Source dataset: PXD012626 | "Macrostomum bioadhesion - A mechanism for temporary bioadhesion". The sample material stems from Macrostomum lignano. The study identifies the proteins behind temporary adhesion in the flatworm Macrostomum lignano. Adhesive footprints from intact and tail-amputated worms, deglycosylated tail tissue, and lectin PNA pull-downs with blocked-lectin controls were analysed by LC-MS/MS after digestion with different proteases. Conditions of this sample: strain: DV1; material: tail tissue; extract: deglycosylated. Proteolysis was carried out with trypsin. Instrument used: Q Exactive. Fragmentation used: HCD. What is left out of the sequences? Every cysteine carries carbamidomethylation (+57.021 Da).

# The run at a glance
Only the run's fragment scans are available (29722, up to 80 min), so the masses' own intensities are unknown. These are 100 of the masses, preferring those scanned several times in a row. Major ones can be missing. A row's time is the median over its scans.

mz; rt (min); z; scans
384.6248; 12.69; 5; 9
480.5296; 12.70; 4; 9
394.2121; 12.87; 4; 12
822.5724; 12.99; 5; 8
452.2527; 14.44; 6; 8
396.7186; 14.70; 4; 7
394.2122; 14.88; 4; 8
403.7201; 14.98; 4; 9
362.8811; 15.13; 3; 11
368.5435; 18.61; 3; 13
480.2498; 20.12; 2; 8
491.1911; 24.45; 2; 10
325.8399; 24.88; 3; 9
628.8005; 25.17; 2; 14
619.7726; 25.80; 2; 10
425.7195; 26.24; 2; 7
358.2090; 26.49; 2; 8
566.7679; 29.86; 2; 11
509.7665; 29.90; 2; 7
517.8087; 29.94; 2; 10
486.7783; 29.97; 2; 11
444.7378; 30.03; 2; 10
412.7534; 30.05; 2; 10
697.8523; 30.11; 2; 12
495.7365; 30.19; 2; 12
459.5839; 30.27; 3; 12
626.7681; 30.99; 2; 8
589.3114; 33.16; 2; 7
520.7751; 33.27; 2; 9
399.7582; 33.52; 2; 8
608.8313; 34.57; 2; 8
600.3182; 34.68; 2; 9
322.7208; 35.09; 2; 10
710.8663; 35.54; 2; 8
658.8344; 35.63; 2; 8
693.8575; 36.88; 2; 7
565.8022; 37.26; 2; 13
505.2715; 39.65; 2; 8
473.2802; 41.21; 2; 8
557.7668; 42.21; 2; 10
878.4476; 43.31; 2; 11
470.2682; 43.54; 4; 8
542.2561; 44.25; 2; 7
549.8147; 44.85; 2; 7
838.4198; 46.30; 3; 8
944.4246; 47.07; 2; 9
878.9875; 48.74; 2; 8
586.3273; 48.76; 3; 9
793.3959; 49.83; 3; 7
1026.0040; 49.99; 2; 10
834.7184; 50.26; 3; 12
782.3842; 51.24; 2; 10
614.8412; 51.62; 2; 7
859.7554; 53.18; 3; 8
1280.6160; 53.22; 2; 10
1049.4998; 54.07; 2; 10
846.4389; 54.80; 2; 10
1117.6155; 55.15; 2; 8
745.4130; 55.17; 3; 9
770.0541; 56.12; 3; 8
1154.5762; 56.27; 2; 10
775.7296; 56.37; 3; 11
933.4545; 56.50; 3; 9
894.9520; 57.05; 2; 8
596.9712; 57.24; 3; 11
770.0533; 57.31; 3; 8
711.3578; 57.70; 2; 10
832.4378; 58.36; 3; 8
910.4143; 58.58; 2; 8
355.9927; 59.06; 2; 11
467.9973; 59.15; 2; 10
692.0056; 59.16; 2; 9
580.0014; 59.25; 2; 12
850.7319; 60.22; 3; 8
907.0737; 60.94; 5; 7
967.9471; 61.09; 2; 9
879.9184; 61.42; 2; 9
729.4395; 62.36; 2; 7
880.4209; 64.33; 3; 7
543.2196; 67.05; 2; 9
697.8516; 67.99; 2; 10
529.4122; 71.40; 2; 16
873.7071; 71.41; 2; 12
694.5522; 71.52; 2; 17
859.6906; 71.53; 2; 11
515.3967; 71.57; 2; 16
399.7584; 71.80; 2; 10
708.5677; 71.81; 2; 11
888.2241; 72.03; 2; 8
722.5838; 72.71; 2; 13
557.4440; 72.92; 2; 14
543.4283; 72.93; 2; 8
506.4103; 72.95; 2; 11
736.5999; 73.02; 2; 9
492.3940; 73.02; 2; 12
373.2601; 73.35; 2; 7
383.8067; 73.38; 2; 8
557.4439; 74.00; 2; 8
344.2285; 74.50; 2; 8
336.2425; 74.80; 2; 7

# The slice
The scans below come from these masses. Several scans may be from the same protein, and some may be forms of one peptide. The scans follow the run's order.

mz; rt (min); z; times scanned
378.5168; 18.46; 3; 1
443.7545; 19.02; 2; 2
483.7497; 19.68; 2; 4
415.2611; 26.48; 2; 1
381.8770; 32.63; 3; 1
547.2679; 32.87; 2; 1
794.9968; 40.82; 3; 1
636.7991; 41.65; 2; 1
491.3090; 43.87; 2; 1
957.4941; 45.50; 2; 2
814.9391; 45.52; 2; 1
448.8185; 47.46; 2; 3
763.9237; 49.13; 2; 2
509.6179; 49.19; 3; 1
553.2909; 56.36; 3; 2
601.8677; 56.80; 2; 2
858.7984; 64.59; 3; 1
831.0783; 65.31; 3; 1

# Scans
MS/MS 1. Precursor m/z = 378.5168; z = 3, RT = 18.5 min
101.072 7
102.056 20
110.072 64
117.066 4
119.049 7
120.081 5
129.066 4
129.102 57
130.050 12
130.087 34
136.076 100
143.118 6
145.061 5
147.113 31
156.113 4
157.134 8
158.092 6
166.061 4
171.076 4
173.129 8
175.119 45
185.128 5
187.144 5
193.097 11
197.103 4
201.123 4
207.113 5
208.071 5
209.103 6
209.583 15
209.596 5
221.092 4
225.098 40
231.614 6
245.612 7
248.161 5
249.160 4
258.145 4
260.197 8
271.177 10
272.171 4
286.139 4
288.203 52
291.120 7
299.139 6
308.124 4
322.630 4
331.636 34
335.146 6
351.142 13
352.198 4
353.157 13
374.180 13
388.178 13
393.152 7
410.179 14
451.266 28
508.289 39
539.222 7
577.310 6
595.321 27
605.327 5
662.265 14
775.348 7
Assigned peaks:
175.119 y1
288.203 y2
451.266 y3
508.289 y4
595.321 y5
225.098 b2
353.157 b3
410.179 b4
539.222 b5
158.092 y1-17
271.177 y2-17
577.310 y5-18
335.146 b3-18
393.152 b4-17
197.103 a2
117.066 internal SG-28
145.061 internal SG
193.097 internal GY-28
221.092 internal GY
308.124 internal SGY
101.072 imm. Q
102.056 imm. E
110.072 imm. H
136.076 imm. Y
Assignment: SHQGESGYIR, 99%
From: Serine/arginine-rich splicing factor 1 (A0A1I8GP49)

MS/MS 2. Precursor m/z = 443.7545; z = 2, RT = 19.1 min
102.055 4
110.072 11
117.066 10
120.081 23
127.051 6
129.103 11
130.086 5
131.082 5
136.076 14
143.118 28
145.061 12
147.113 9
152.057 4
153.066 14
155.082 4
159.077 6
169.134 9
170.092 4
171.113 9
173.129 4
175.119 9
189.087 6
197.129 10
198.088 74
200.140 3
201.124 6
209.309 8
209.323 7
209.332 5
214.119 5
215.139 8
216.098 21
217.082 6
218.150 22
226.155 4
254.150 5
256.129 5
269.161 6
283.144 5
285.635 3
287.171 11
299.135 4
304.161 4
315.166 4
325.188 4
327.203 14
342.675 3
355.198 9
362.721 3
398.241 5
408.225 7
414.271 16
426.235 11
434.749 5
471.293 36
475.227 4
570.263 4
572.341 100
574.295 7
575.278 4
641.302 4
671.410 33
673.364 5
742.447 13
Assigned peaks:
147.113 y1
218.150 y2
414.271 y4
471.293 y5
572.341 y6
671.410 y7
742.447 y8
145.061 b2
216.098 b3
315.166 b4
129.103 y1-18
130.086 y1-17
200.140 y2-18
201.124 y2-17
327.203 y7-18^2+
362.721 y8-18^2+
127.051 b2-18
198.088 b3-18
117.066 a2
287.171 a4
434.749 precursor-18^2+
131.082 internal SA-28
143.118 internal AV-28
155.082 internal GP
159.077 internal SA
169.134 internal PV-28
171.113 internal AV
197.129 internal PV
254.150 internal GPV
256.129 internal TGP
325.188 internal GPVA
355.198 internal VTGP
Assignment: GSAVTGPVAK, 99%
From: Large ribosomal subunit protein uL14 (BOX15_Mlig022461g1, A0A267EQJ2)

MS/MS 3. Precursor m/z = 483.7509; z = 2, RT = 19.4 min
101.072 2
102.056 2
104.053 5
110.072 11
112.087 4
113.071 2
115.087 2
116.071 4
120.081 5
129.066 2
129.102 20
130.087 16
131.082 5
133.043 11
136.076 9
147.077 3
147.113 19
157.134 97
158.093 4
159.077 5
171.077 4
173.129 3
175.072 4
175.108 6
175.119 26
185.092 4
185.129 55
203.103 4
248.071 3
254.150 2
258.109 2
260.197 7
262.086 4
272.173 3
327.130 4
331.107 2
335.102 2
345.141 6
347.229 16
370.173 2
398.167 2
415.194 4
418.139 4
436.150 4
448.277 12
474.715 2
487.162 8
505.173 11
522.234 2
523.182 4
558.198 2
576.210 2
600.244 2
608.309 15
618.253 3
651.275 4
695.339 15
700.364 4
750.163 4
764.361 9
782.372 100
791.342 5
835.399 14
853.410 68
Assigned peaks:
147.113 y1
260.197 y2
347.229 y3
448.277 y4
608.309 y5
695.339 y6
782.372 y7
853.410 y8
185.129 b2
129.102 y1-18
130.087 y1-17
764.361 y7-18
835.399 y8-18
254.150 b3-18
157.134 a2
131.082 internal AS-28
147.077 internal SS-28
159.077 internal AS
175.072 internal SS
248.071 internal SC
262.086 internal CT
335.102 internal SSC
436.150 internal SSCT
133.043 imm. C(cam)
Assignment: IASSCTSIK, 99%
From: Large ribosomal subunit protein uL14 (BOX15_Mlig022461g1, A0A267EQJ2)

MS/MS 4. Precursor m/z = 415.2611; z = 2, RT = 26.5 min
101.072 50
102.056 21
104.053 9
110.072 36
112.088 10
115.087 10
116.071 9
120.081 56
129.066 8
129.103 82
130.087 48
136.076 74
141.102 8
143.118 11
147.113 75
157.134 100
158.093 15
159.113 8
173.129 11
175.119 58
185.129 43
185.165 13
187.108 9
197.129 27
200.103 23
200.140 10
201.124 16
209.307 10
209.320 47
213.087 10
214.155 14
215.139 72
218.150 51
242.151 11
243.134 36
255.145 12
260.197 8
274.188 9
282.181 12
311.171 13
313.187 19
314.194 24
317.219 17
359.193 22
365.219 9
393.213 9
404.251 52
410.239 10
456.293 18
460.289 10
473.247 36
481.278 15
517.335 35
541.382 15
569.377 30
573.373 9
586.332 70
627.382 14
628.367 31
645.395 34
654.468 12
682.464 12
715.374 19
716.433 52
Assigned peaks:
147.113 y1
218.150 y2
317.219 y3
404.251 y4
517.335 y5
645.395 y6
716.433 y7
185.129 b2
313.187 b3
129.103 y1-18
130.087 y1-17
200.140 y2-18
201.124 y2-17
627.382 y6-18
628.367 y6-17
314.194 y6-18^2+
157.134 a2
101.072 imm. Q
Assignment: LAQISVAK, 99%
From: MAM domain-containing protein (A0A1I8G0K1)

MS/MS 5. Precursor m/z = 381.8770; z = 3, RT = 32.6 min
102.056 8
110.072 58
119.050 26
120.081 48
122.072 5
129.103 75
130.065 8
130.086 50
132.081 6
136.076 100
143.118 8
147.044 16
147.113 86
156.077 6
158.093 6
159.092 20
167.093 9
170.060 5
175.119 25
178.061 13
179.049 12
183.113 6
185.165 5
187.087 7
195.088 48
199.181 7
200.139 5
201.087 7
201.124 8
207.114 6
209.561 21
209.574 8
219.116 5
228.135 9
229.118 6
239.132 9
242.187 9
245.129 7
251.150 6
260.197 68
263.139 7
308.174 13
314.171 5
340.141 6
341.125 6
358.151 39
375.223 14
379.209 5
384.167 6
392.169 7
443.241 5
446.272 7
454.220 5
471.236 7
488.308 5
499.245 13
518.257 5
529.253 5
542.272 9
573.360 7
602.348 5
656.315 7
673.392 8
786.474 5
Assigned peaks:
147.113 y1
260.197 y2
375.223 y3
488.308 y4
602.348 y5
673.392 y6
786.474 y7
358.151 b3
471.236 b4
542.272 b5
656.315 b6
129.103 y1-18
130.086 y1-17
242.187 y2-18
340.141 b3-18
443.241 a4
167.093 internal GH-28
195.088 internal GH
200.139 internal NL-28
201.124 internal LD-28
228.135 internal NL
229.118 internal LD
251.150 internal HI
308.174 internal GHI
379.209 internal GHIA
110.072 imm. H
136.076 imm. Y
Assignment: YGHIANLDLK, 99%
From: Serine/arginine-rich splicing factor 1 (A0A1I8GP49)

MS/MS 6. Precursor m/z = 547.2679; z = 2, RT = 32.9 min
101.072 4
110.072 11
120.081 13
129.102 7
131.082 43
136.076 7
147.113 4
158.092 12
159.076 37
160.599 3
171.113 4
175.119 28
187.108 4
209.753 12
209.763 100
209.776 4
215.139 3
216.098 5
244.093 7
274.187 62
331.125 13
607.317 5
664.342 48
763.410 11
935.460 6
Assigned peaks:
175.119 y1
274.187 y2
607.317 y5
664.342 y6
763.410 y7
935.460 y9
159.076 b2
216.098 b3
331.125 b4
158.092 y1-17
131.082 a2
244.093 internal AGD
120.081 imm. F
Assignment: SAGDVGFADVR, 99%
From: Serine/arginine-rich splicing factor 1 (A0A1I8GP49)

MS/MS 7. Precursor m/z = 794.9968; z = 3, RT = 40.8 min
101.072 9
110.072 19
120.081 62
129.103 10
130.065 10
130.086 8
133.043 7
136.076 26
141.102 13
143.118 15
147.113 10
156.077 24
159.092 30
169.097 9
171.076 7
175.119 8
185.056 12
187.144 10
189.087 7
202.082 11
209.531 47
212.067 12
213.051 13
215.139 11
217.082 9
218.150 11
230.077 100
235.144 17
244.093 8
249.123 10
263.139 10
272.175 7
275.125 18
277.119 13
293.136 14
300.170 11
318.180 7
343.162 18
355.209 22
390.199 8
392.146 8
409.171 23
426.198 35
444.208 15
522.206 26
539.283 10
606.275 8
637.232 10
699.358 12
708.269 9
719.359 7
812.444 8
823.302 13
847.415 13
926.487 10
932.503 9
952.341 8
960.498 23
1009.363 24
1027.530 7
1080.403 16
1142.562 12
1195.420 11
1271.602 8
Assigned peaks:
156.077 y1
293.136 y2
522.206 y5
637.232 y6
708.269 y7
823.302 y8
952.341 y9
1009.363 y10
1080.403 y11
1195.420 y12
230.077 b2
343.162 b3
444.208 b4
275.125 y2-18
212.067 b2-18
213.051 b2-17
426.198 b4-18
539.283 b5-18
202.082 a2
171.076 internal TS-18
187.144 internal LT-28
189.087 internal TS
215.139 internal LT
217.082 internal SE
244.093 internal QD
272.175 internal LW-28
300.170 internal LW
101.072 imm. Q
110.072 imm. H
159.092 imm. W
Assignment: DNLTLWTSEQDAGEDADGGDHH, 99%
From: 14-3-3 domain-containing protein (BOX15_Mlig017350g1, A0A267FUW4)

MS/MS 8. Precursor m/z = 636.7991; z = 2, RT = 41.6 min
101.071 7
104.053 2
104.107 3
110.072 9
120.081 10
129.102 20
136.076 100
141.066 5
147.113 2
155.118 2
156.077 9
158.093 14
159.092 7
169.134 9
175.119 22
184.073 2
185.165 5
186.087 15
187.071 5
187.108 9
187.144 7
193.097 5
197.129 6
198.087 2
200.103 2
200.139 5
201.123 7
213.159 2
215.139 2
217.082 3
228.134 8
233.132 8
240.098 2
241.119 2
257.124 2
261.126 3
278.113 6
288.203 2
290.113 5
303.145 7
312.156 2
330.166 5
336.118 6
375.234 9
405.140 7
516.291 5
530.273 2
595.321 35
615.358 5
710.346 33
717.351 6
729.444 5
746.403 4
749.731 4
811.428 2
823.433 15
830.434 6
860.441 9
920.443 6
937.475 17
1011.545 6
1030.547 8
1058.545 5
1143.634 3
Assigned peaks:
175.119 y1
288.203 y2
375.234 y3
595.321 y5
710.346 y6
823.433 y7
937.475 y8
336.118 b3
158.093 y1-17
920.443 y8-17
200.139 internal NL-28
201.123 internal SI
228.134 internal NL
278.113 internal YN
136.076 imm. Y
Assignment: DGYNLDGYSIR, 99%
From: Serine/arginine-rich splicing factor 1 (A0A1I8GP49)
Likely also present: KLAVNMVPFPR, charge 2, m/z 636.37; its peaks: y4 516.291, y5 615.358, y6 746.403, y7 860.441, y9 1030.547, y10 1143.634

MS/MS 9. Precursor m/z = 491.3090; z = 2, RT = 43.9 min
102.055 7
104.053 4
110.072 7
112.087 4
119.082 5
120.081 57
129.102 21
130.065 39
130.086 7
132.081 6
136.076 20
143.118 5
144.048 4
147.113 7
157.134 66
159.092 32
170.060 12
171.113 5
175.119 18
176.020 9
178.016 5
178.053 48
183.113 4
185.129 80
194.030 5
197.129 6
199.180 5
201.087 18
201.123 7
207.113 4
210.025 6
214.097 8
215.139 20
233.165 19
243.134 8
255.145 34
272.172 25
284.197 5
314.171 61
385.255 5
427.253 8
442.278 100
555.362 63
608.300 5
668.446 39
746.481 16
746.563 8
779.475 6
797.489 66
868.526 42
Assigned peaks:
175.119 y1
272.172 y2
385.255 y3
442.278 y4
555.362 y5
668.446 y6
797.489 y7
868.526 y8
185.129 b2
314.171 b3
427.253 b4
255.145 y2-17
779.475 y7-18
157.134 a2
143.118 internal IG-28
171.113 internal IG
201.087 internal AE
215.139 internal EL-28
243.134 internal EL
284.197 internal LIG
102.055 imm. E
112.087 imm. R-17
Assignment: IAELIGLPR, 99%
From: PCI domain-containing protein (A0A1I8JIN2)

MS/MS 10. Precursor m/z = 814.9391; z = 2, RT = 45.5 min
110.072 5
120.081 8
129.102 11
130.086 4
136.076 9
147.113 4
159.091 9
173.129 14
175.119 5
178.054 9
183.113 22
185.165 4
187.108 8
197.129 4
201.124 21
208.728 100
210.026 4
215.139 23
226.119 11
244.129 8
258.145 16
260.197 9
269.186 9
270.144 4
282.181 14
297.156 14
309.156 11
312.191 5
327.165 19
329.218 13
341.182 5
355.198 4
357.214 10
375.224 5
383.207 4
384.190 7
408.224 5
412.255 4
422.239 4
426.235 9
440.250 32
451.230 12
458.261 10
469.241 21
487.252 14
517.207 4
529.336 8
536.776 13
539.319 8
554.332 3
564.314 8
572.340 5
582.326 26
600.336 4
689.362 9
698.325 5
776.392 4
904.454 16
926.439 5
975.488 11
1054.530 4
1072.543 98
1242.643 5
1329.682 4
Assigned peaks:
147.113 y1
260.197 y2
375.224 y3
689.362 y5
776.392 y6
904.454 y8
975.488 y9
1072.543 y10
536.776 y10^2+
1242.643 y12
1329.682 y13
201.124 b2
129.102 y1-18
130.086 y1-17
357.214 y3-18
1054.530 y10-18
183.113 b2-18
282.181 b3-18
426.235 b5-18
539.319 b6-18
173.129 a2
226.119 internal PAG
244.129 internal VSG
258.145 internal SGL
297.156 internal PAGA
355.198 internal SGLP
384.190 internal PAGAS
517.207 internal SWQD
159.091 imm. W
Assignment: VTVSGLPAGASWQDLK, 99%
From: Serine/arginine-rich splicing factor 1 (A0A1I8GP49)

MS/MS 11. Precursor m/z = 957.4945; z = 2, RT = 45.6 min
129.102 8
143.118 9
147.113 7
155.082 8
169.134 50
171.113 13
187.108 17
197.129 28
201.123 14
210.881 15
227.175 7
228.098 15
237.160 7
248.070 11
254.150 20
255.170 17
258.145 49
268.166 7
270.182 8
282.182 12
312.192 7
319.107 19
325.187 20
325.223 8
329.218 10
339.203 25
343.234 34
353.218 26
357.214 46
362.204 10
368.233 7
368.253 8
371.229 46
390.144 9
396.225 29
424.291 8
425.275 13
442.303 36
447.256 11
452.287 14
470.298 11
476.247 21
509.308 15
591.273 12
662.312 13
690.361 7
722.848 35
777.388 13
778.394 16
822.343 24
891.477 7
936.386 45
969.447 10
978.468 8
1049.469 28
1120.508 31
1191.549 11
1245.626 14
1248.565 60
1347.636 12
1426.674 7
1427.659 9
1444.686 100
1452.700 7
Assigned peaks:
147.113 y1
362.204 y4
476.247 y5
591.273 y6
662.312 y7
822.343 y8
936.386 y9
1049.469 y10
1120.508 y11
1191.549 y12
1248.565 y13
1347.636 y14
1444.686 y15
722.848 y15^2+
187.108 b2
357.214 b4
470.298 b5
129.102 y1-18
201.123 y2-17
258.145 y3-17
1426.674 y15-18
1427.659 y15-17
282.182 b3-18
339.203 b4-18
452.287 b5-18
329.218 a4
442.303 a5
143.118 internal LG-28
169.134 internal PV-28
171.113 internal LG
197.129 internal PV
254.150 internal PVG
268.166 internal GLP
325.187 internal PVGA
371.229 internal SLGL
396.225 internal PVGAA
509.308 internal PVGAAI
Assignment: VSLGLPVGAAINCADNSGAK, 99%
From: Large ribosomal subunit protein uL14 (BOX15_Mlig022461g1, A0A267EQJ2)

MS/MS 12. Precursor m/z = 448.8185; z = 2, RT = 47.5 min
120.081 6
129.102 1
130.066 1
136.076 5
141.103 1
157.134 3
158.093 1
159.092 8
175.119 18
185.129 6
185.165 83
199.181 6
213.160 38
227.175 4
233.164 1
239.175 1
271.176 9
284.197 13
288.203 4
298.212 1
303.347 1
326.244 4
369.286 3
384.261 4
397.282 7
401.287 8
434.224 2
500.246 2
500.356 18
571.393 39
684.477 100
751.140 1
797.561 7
Assigned peaks:
175.119 y1
288.203 y2
401.287 y3
500.356 y4
571.393 y5
684.477 y6
797.561 y7
213.160 b2
326.244 b3
397.282 b4
158.093 y1-17
271.176 y2-17
384.261 y3-17
185.165 a2
369.286 a4
157.134 internal LA-28
185.129 internal LA
199.181 internal IL-28
227.175 internal IL
284.197 internal LAV
298.212 internal ILA
Assignment: VILAVIIR, 99%
From: Large ribosomal subunit protein uL14 (BOX15_Mlig022461g1, A0A267EQJ2)

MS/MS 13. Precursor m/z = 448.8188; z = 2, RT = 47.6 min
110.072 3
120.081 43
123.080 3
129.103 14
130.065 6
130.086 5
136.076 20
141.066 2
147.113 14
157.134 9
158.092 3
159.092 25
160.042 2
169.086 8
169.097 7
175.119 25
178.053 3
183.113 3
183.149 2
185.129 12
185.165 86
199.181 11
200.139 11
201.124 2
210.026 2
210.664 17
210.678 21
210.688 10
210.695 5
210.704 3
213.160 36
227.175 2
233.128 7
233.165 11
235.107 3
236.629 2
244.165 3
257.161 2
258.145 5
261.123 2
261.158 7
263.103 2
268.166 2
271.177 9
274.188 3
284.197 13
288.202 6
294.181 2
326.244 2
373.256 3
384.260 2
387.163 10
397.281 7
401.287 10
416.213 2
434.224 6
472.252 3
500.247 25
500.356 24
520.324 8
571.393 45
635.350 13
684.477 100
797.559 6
Same precursor as scan 12 and at about the same time. The peaks in common include that scan's b4, y1, y2, y3, y4, y5, y6 and y7.
Assigned peaks:
175.119 y1
288.202 y2
401.287 y3
500.356 y4
571.393 y5
684.477 y6
797.559 y7
213.160 b2
326.244 b3
397.281 b4
158.092 y1-17
271.177 y2-17
384.260 y3-17
185.165 a2
157.134 internal LA-28
185.129 internal LA
199.181 internal IL-28
227.175 internal IL
284.197 internal LAV
Assignment: VILAVIIR, 99%
From: Large ribosomal subunit protein uL14 (BOX15_Mlig022461g1, A0A267EQJ2)

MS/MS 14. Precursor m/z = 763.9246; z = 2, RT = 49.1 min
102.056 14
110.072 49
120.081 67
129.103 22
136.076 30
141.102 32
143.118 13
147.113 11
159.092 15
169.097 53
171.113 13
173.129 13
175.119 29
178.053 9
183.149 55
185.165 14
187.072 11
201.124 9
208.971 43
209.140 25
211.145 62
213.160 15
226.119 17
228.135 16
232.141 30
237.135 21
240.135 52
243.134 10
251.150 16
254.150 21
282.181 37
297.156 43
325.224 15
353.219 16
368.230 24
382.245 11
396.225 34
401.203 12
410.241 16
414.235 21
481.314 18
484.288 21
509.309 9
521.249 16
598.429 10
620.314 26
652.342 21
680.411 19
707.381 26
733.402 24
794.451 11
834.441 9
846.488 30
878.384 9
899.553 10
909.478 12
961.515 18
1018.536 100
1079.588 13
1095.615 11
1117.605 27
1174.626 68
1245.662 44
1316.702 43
Assigned peaks:
175.119 y1
521.249 y4
620.314 y5
733.402 y6
846.488 y7
961.515 y8
1018.536 y9
1117.605 y10
1174.626 y11
1245.662 y12
1316.702 y13
707.381 y14^2+
211.145 b2
282.181 b3
353.219 b4
410.241 b5
509.309 b6
183.149 a2
325.224 a4
382.245 a5
481.314 a6
141.102 internal PA-28
169.097 internal PA
185.165 internal IV-28
213.160 internal IV
228.135 internal AGV
240.135 internal PAA
297.156 internal PAAG
396.225 internal PAAGV
Assignment: LPAAGVGDLIVCSVR, 99%
From: Large ribosomal subunit protein uL14 (BOX15_Mlig022461g1, A0A267EQJ2)

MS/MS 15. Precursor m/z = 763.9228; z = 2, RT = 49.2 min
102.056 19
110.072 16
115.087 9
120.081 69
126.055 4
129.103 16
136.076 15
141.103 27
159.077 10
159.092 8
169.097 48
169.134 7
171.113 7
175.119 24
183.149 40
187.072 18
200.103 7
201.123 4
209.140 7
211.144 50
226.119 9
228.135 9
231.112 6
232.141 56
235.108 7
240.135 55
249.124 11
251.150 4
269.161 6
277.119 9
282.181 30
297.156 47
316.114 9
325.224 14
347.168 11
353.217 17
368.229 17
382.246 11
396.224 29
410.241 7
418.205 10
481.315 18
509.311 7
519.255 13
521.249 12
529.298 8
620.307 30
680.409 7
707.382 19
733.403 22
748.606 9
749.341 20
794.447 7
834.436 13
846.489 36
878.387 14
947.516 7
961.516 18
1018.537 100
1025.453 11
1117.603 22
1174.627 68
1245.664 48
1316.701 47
The same precursor as scan 14 and at about the same time. Shared peaks include scan 14's y7, y8, y9, y10, y11, y12, y13 and y14^2+.
Assigned peaks:
175.119 y1
521.249 y4
733.403 y6
846.489 y7
961.516 y8
1018.537 y9
1117.603 y10
1174.627 y11
1245.664 y12
1316.701 y13
707.382 y14^2+
211.144 b2
282.181 b3
353.217 b4
410.241 b5
509.311 b6
794.447 b9
183.149 a2
325.224 a4
382.246 a5
481.315 a6
141.103 internal PA-28
169.097 internal PA
200.103 internal AAG
228.135 internal AGV
240.135 internal PAA
297.156 internal PAAG
396.224 internal PAAGV
Assignment: LPAAGVGDLIVCSVR, 99%
From: Large ribosomal subunit protein uL14 (BOX15_Mlig022461g1, A0A267EQJ2)

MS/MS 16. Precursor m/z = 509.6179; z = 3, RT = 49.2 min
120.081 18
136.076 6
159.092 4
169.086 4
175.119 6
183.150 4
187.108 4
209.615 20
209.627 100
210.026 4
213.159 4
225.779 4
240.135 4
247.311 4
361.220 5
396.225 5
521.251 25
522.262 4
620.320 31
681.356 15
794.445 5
Same neutral mass as scan 15, at another charge and at about the same time. The peaks in common include scan 15's b9, y1 and y4.
Assigned peaks:
175.119 y1
361.220 y3
521.251 y4
620.320 y5
681.356 b8
794.445 b9
183.150 a2
240.135 internal PAA
396.225 internal PAAGV
Assignment: LPAAGVGDLIVCSVR, 90%
From: Large ribosomal subunit protein uL14 (BOX15_Mlig022461g1, A0A267EQJ2)

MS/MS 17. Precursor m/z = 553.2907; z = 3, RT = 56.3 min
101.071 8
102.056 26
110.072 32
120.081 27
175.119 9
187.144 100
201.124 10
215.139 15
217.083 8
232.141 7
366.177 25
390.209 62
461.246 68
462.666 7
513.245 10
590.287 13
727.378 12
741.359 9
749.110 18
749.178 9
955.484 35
Assigned peaks:
175.119 y1
232.141 y2
390.209 y4
461.246 y5
590.287 y6
215.139 b2
727.378 b6
955.484 b8
187.144 a2
366.177 internal LDH
513.245 internal LDHF
102.056 imm. E
110.072 imm. H
120.081 imm. F
Assignment: TLLDHFLDLEAGTGR, 99%
From: PCI domain-containing protein (A0A1I8JIN2)

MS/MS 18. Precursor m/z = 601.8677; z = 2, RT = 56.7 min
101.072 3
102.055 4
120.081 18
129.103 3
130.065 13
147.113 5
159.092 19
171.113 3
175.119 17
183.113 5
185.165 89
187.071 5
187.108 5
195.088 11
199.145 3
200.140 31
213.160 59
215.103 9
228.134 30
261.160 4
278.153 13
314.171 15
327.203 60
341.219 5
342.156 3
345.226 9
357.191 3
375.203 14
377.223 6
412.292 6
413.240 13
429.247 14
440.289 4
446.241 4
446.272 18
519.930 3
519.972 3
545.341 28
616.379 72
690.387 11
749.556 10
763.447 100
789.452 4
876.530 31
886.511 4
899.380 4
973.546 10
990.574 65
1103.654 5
Assigned peaks:
175.119 y1
345.226 y3
446.272 y4
545.341 y5
616.379 y6
763.447 y7
876.530 y8
990.574 y9
1103.654 y10
213.160 b2
327.203 b3
440.289 b4
429.247 y4-17
973.546 y9-17
185.165 a2
412.292 a4
171.113 internal AV
200.140 internal LN-28
228.134 internal LN
261.160 internal LF
341.219 internal LNL
375.203 internal NLF
446.241 internal NLFA
120.081 imm. F
Assignment: VLNLFAVTGIR, 99%
From: Large ribosomal subunit protein uL14 (BOX15_Mlig022461g1, A0A267EQJ2)
Likely also present: GHFGQWGELVDVVVMK, charge 3, m/z 600.97; its peaks: y1 147.113, b2 195.088, y2 278.153, b3 342.156, y3 377.223, y6 690.387, y7 789.452, b8 899.380

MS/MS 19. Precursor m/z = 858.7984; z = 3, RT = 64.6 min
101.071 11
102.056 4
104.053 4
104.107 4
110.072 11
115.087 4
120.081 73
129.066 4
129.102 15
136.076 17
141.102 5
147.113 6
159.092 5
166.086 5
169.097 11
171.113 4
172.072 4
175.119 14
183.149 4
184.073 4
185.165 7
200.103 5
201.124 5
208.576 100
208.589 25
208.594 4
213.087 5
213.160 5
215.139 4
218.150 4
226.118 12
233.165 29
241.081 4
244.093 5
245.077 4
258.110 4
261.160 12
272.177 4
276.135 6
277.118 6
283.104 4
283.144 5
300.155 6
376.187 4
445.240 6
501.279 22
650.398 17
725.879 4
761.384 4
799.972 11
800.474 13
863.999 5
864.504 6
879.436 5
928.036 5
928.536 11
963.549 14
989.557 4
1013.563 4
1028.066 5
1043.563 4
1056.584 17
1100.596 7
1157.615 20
Assigned peaks:
175.119 y1
650.398 y11^2+
799.972 y14^2+
863.999 y15^2+
928.036 y16^2+
963.549 y17^2+
1028.066 y18^2+
1056.584 y19^2+
1157.615 y21^2+
261.160 b2
376.187 b3
233.165 a2
258.110 internal GEA
300.155 internal LAD
101.071 imm. Q
102.056 imm. E
120.081 imm. F
800.474 y14^2+ isotope
864.504 y15^2+ isotope
Assignment: LFDSGEAQQLADLIVATRPFLNR, 90%
From: PCI domain-containing protein (A0A1I8JIN2)

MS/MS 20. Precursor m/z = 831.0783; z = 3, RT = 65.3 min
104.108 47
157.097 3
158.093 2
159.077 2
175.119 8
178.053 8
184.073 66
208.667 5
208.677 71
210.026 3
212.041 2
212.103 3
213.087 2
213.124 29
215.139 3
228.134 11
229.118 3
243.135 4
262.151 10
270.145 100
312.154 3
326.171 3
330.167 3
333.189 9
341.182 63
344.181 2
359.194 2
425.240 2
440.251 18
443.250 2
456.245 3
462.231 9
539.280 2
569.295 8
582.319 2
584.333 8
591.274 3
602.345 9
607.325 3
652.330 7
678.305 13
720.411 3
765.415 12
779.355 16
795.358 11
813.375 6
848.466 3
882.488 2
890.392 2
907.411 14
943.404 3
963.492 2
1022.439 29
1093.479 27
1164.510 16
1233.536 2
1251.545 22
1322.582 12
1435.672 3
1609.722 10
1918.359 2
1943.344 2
Assigned peaks:
175.119 y1
262.151 y2
333.189 y3
462.231 y4
591.274 y5
678.305 y6
779.355 y7
907.411 y8
1022.439 y9
1093.479 y10
1164.510 y11
1251.545 y12
1322.582 y13
1435.672 y14
1609.722 y16
213.124 b2
270.145 b3
341.182 b4
440.251 b5
569.295 b6
882.488 b9
158.093 y1-17
890.392 y8-17
1233.536 y12-18
652.330 b7-18
765.415 b8-18
157.097 internal VG
159.077 internal AS
215.139 internal TL
228.134 internal VGA
229.118 internal VE
312.154 internal VET-18
326.171 internal ETL-18
330.167 internal VET
344.181 internal ETL
359.194 internal SSLA
443.250 internal VETL
Assignment: [+42.0106]-AVGAVETLVSSLASAADQTSEEASR, 99%
From: PCI domain-containing protein (A0A1I8JIN2)

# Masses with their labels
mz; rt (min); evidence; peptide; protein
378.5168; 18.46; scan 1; SHQGESGYIR; Serine/arginine-rich splicing factor 1 (A0A1I8GP49)
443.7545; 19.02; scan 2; GSAVTGPVAK; Large ribosomal subunit protein uL14 (A0A267EQJ2)
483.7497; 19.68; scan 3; IASSCTSIK; Large ribosomal subunit protein uL14 (A0A267EQJ2)
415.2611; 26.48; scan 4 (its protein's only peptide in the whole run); LAQISVAK; MAM domain-containing protein (A0A1I8G0K1) (rests on one peptide)
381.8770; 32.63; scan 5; YGHIANLDLK; Serine/arginine-rich splicing factor 1 (A0A1I8GP49)
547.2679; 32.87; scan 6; SAGDVGFADVR; Serine/arginine-rich splicing factor 1 (A0A1I8GP49)
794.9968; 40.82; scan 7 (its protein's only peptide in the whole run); DNLTLWTSEQDAGEDADGGDHH; 14-3-3 domain-containing protein (A0A267FUW4) (rests on one peptide)
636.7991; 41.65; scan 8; DGYNLDGYSIR; Serine/arginine-rich splicing factor 1 (A0A1I8GP49)
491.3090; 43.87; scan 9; IAELIGLPR; PCI domain-containing protein (A0A1I8JIN2)
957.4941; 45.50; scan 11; VSLGLPVGAAINCADNSGAK; Large ribosomal subunit protein uL14 (A0A267EQJ2)
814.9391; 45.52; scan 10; VTVSGLPAGASWQDLK; Serine/arginine-rich splicing factor 1 (A0A1I8GP49)
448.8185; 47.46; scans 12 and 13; VILAVIIR; Large ribosomal subunit protein uL14 (A0A267EQJ2)
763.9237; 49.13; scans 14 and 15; LPAAGVGDLIVCSVR; Large ribosomal subunit protein uL14 (A0A267EQJ2)
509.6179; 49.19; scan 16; LPAAGVGDLIVCSVR; Large ribosomal subunit protein uL14 (A0A267EQJ2)
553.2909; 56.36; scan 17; TLLDHFLDLEAGTGR; PCI domain-containing protein (A0A1I8JIN2)
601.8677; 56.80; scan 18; VLNLFAVTGIR; Large ribosomal subunit protein uL14 (A0A267EQJ2)
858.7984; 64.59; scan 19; LFDSGEAQQLADLIVATRPFLNR; PCI domain-containing protein (A0A1I8JIN2)
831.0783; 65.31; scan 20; [+42.0106]-AVGAVETLVSSLASAADQTSEEASR; PCI domain-containing protein (A0A1I8JIN2)

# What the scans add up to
- Scans 1, 5, 6, 8 and 10: 5 peptides of Serine/arginine-rich splicing factor 1 (A0A1I8GP49). These scans cover residues 25-34, 60-70, 113-128, 133-143 and 171-180 of its 245 residues.
- Scans 2, 3, 11, 12, 13, 14, 15, 16 and 18: 6 peptides of Large ribosomal subunit protein uL14 (BOX15_Mlig022461g1, A0A267EQJ2). These scans cover residues 14-44, 50-64, 74-81, 112-121 and 130-138 of its 138 residues.
- Scans 9, 17, 19 and 20: 4 peptides of PCI domain-containing protein (A0A1I8JIN2). These scans cover residues 2-26, 39-61, 73-87 and 334-342 of its 406 residues.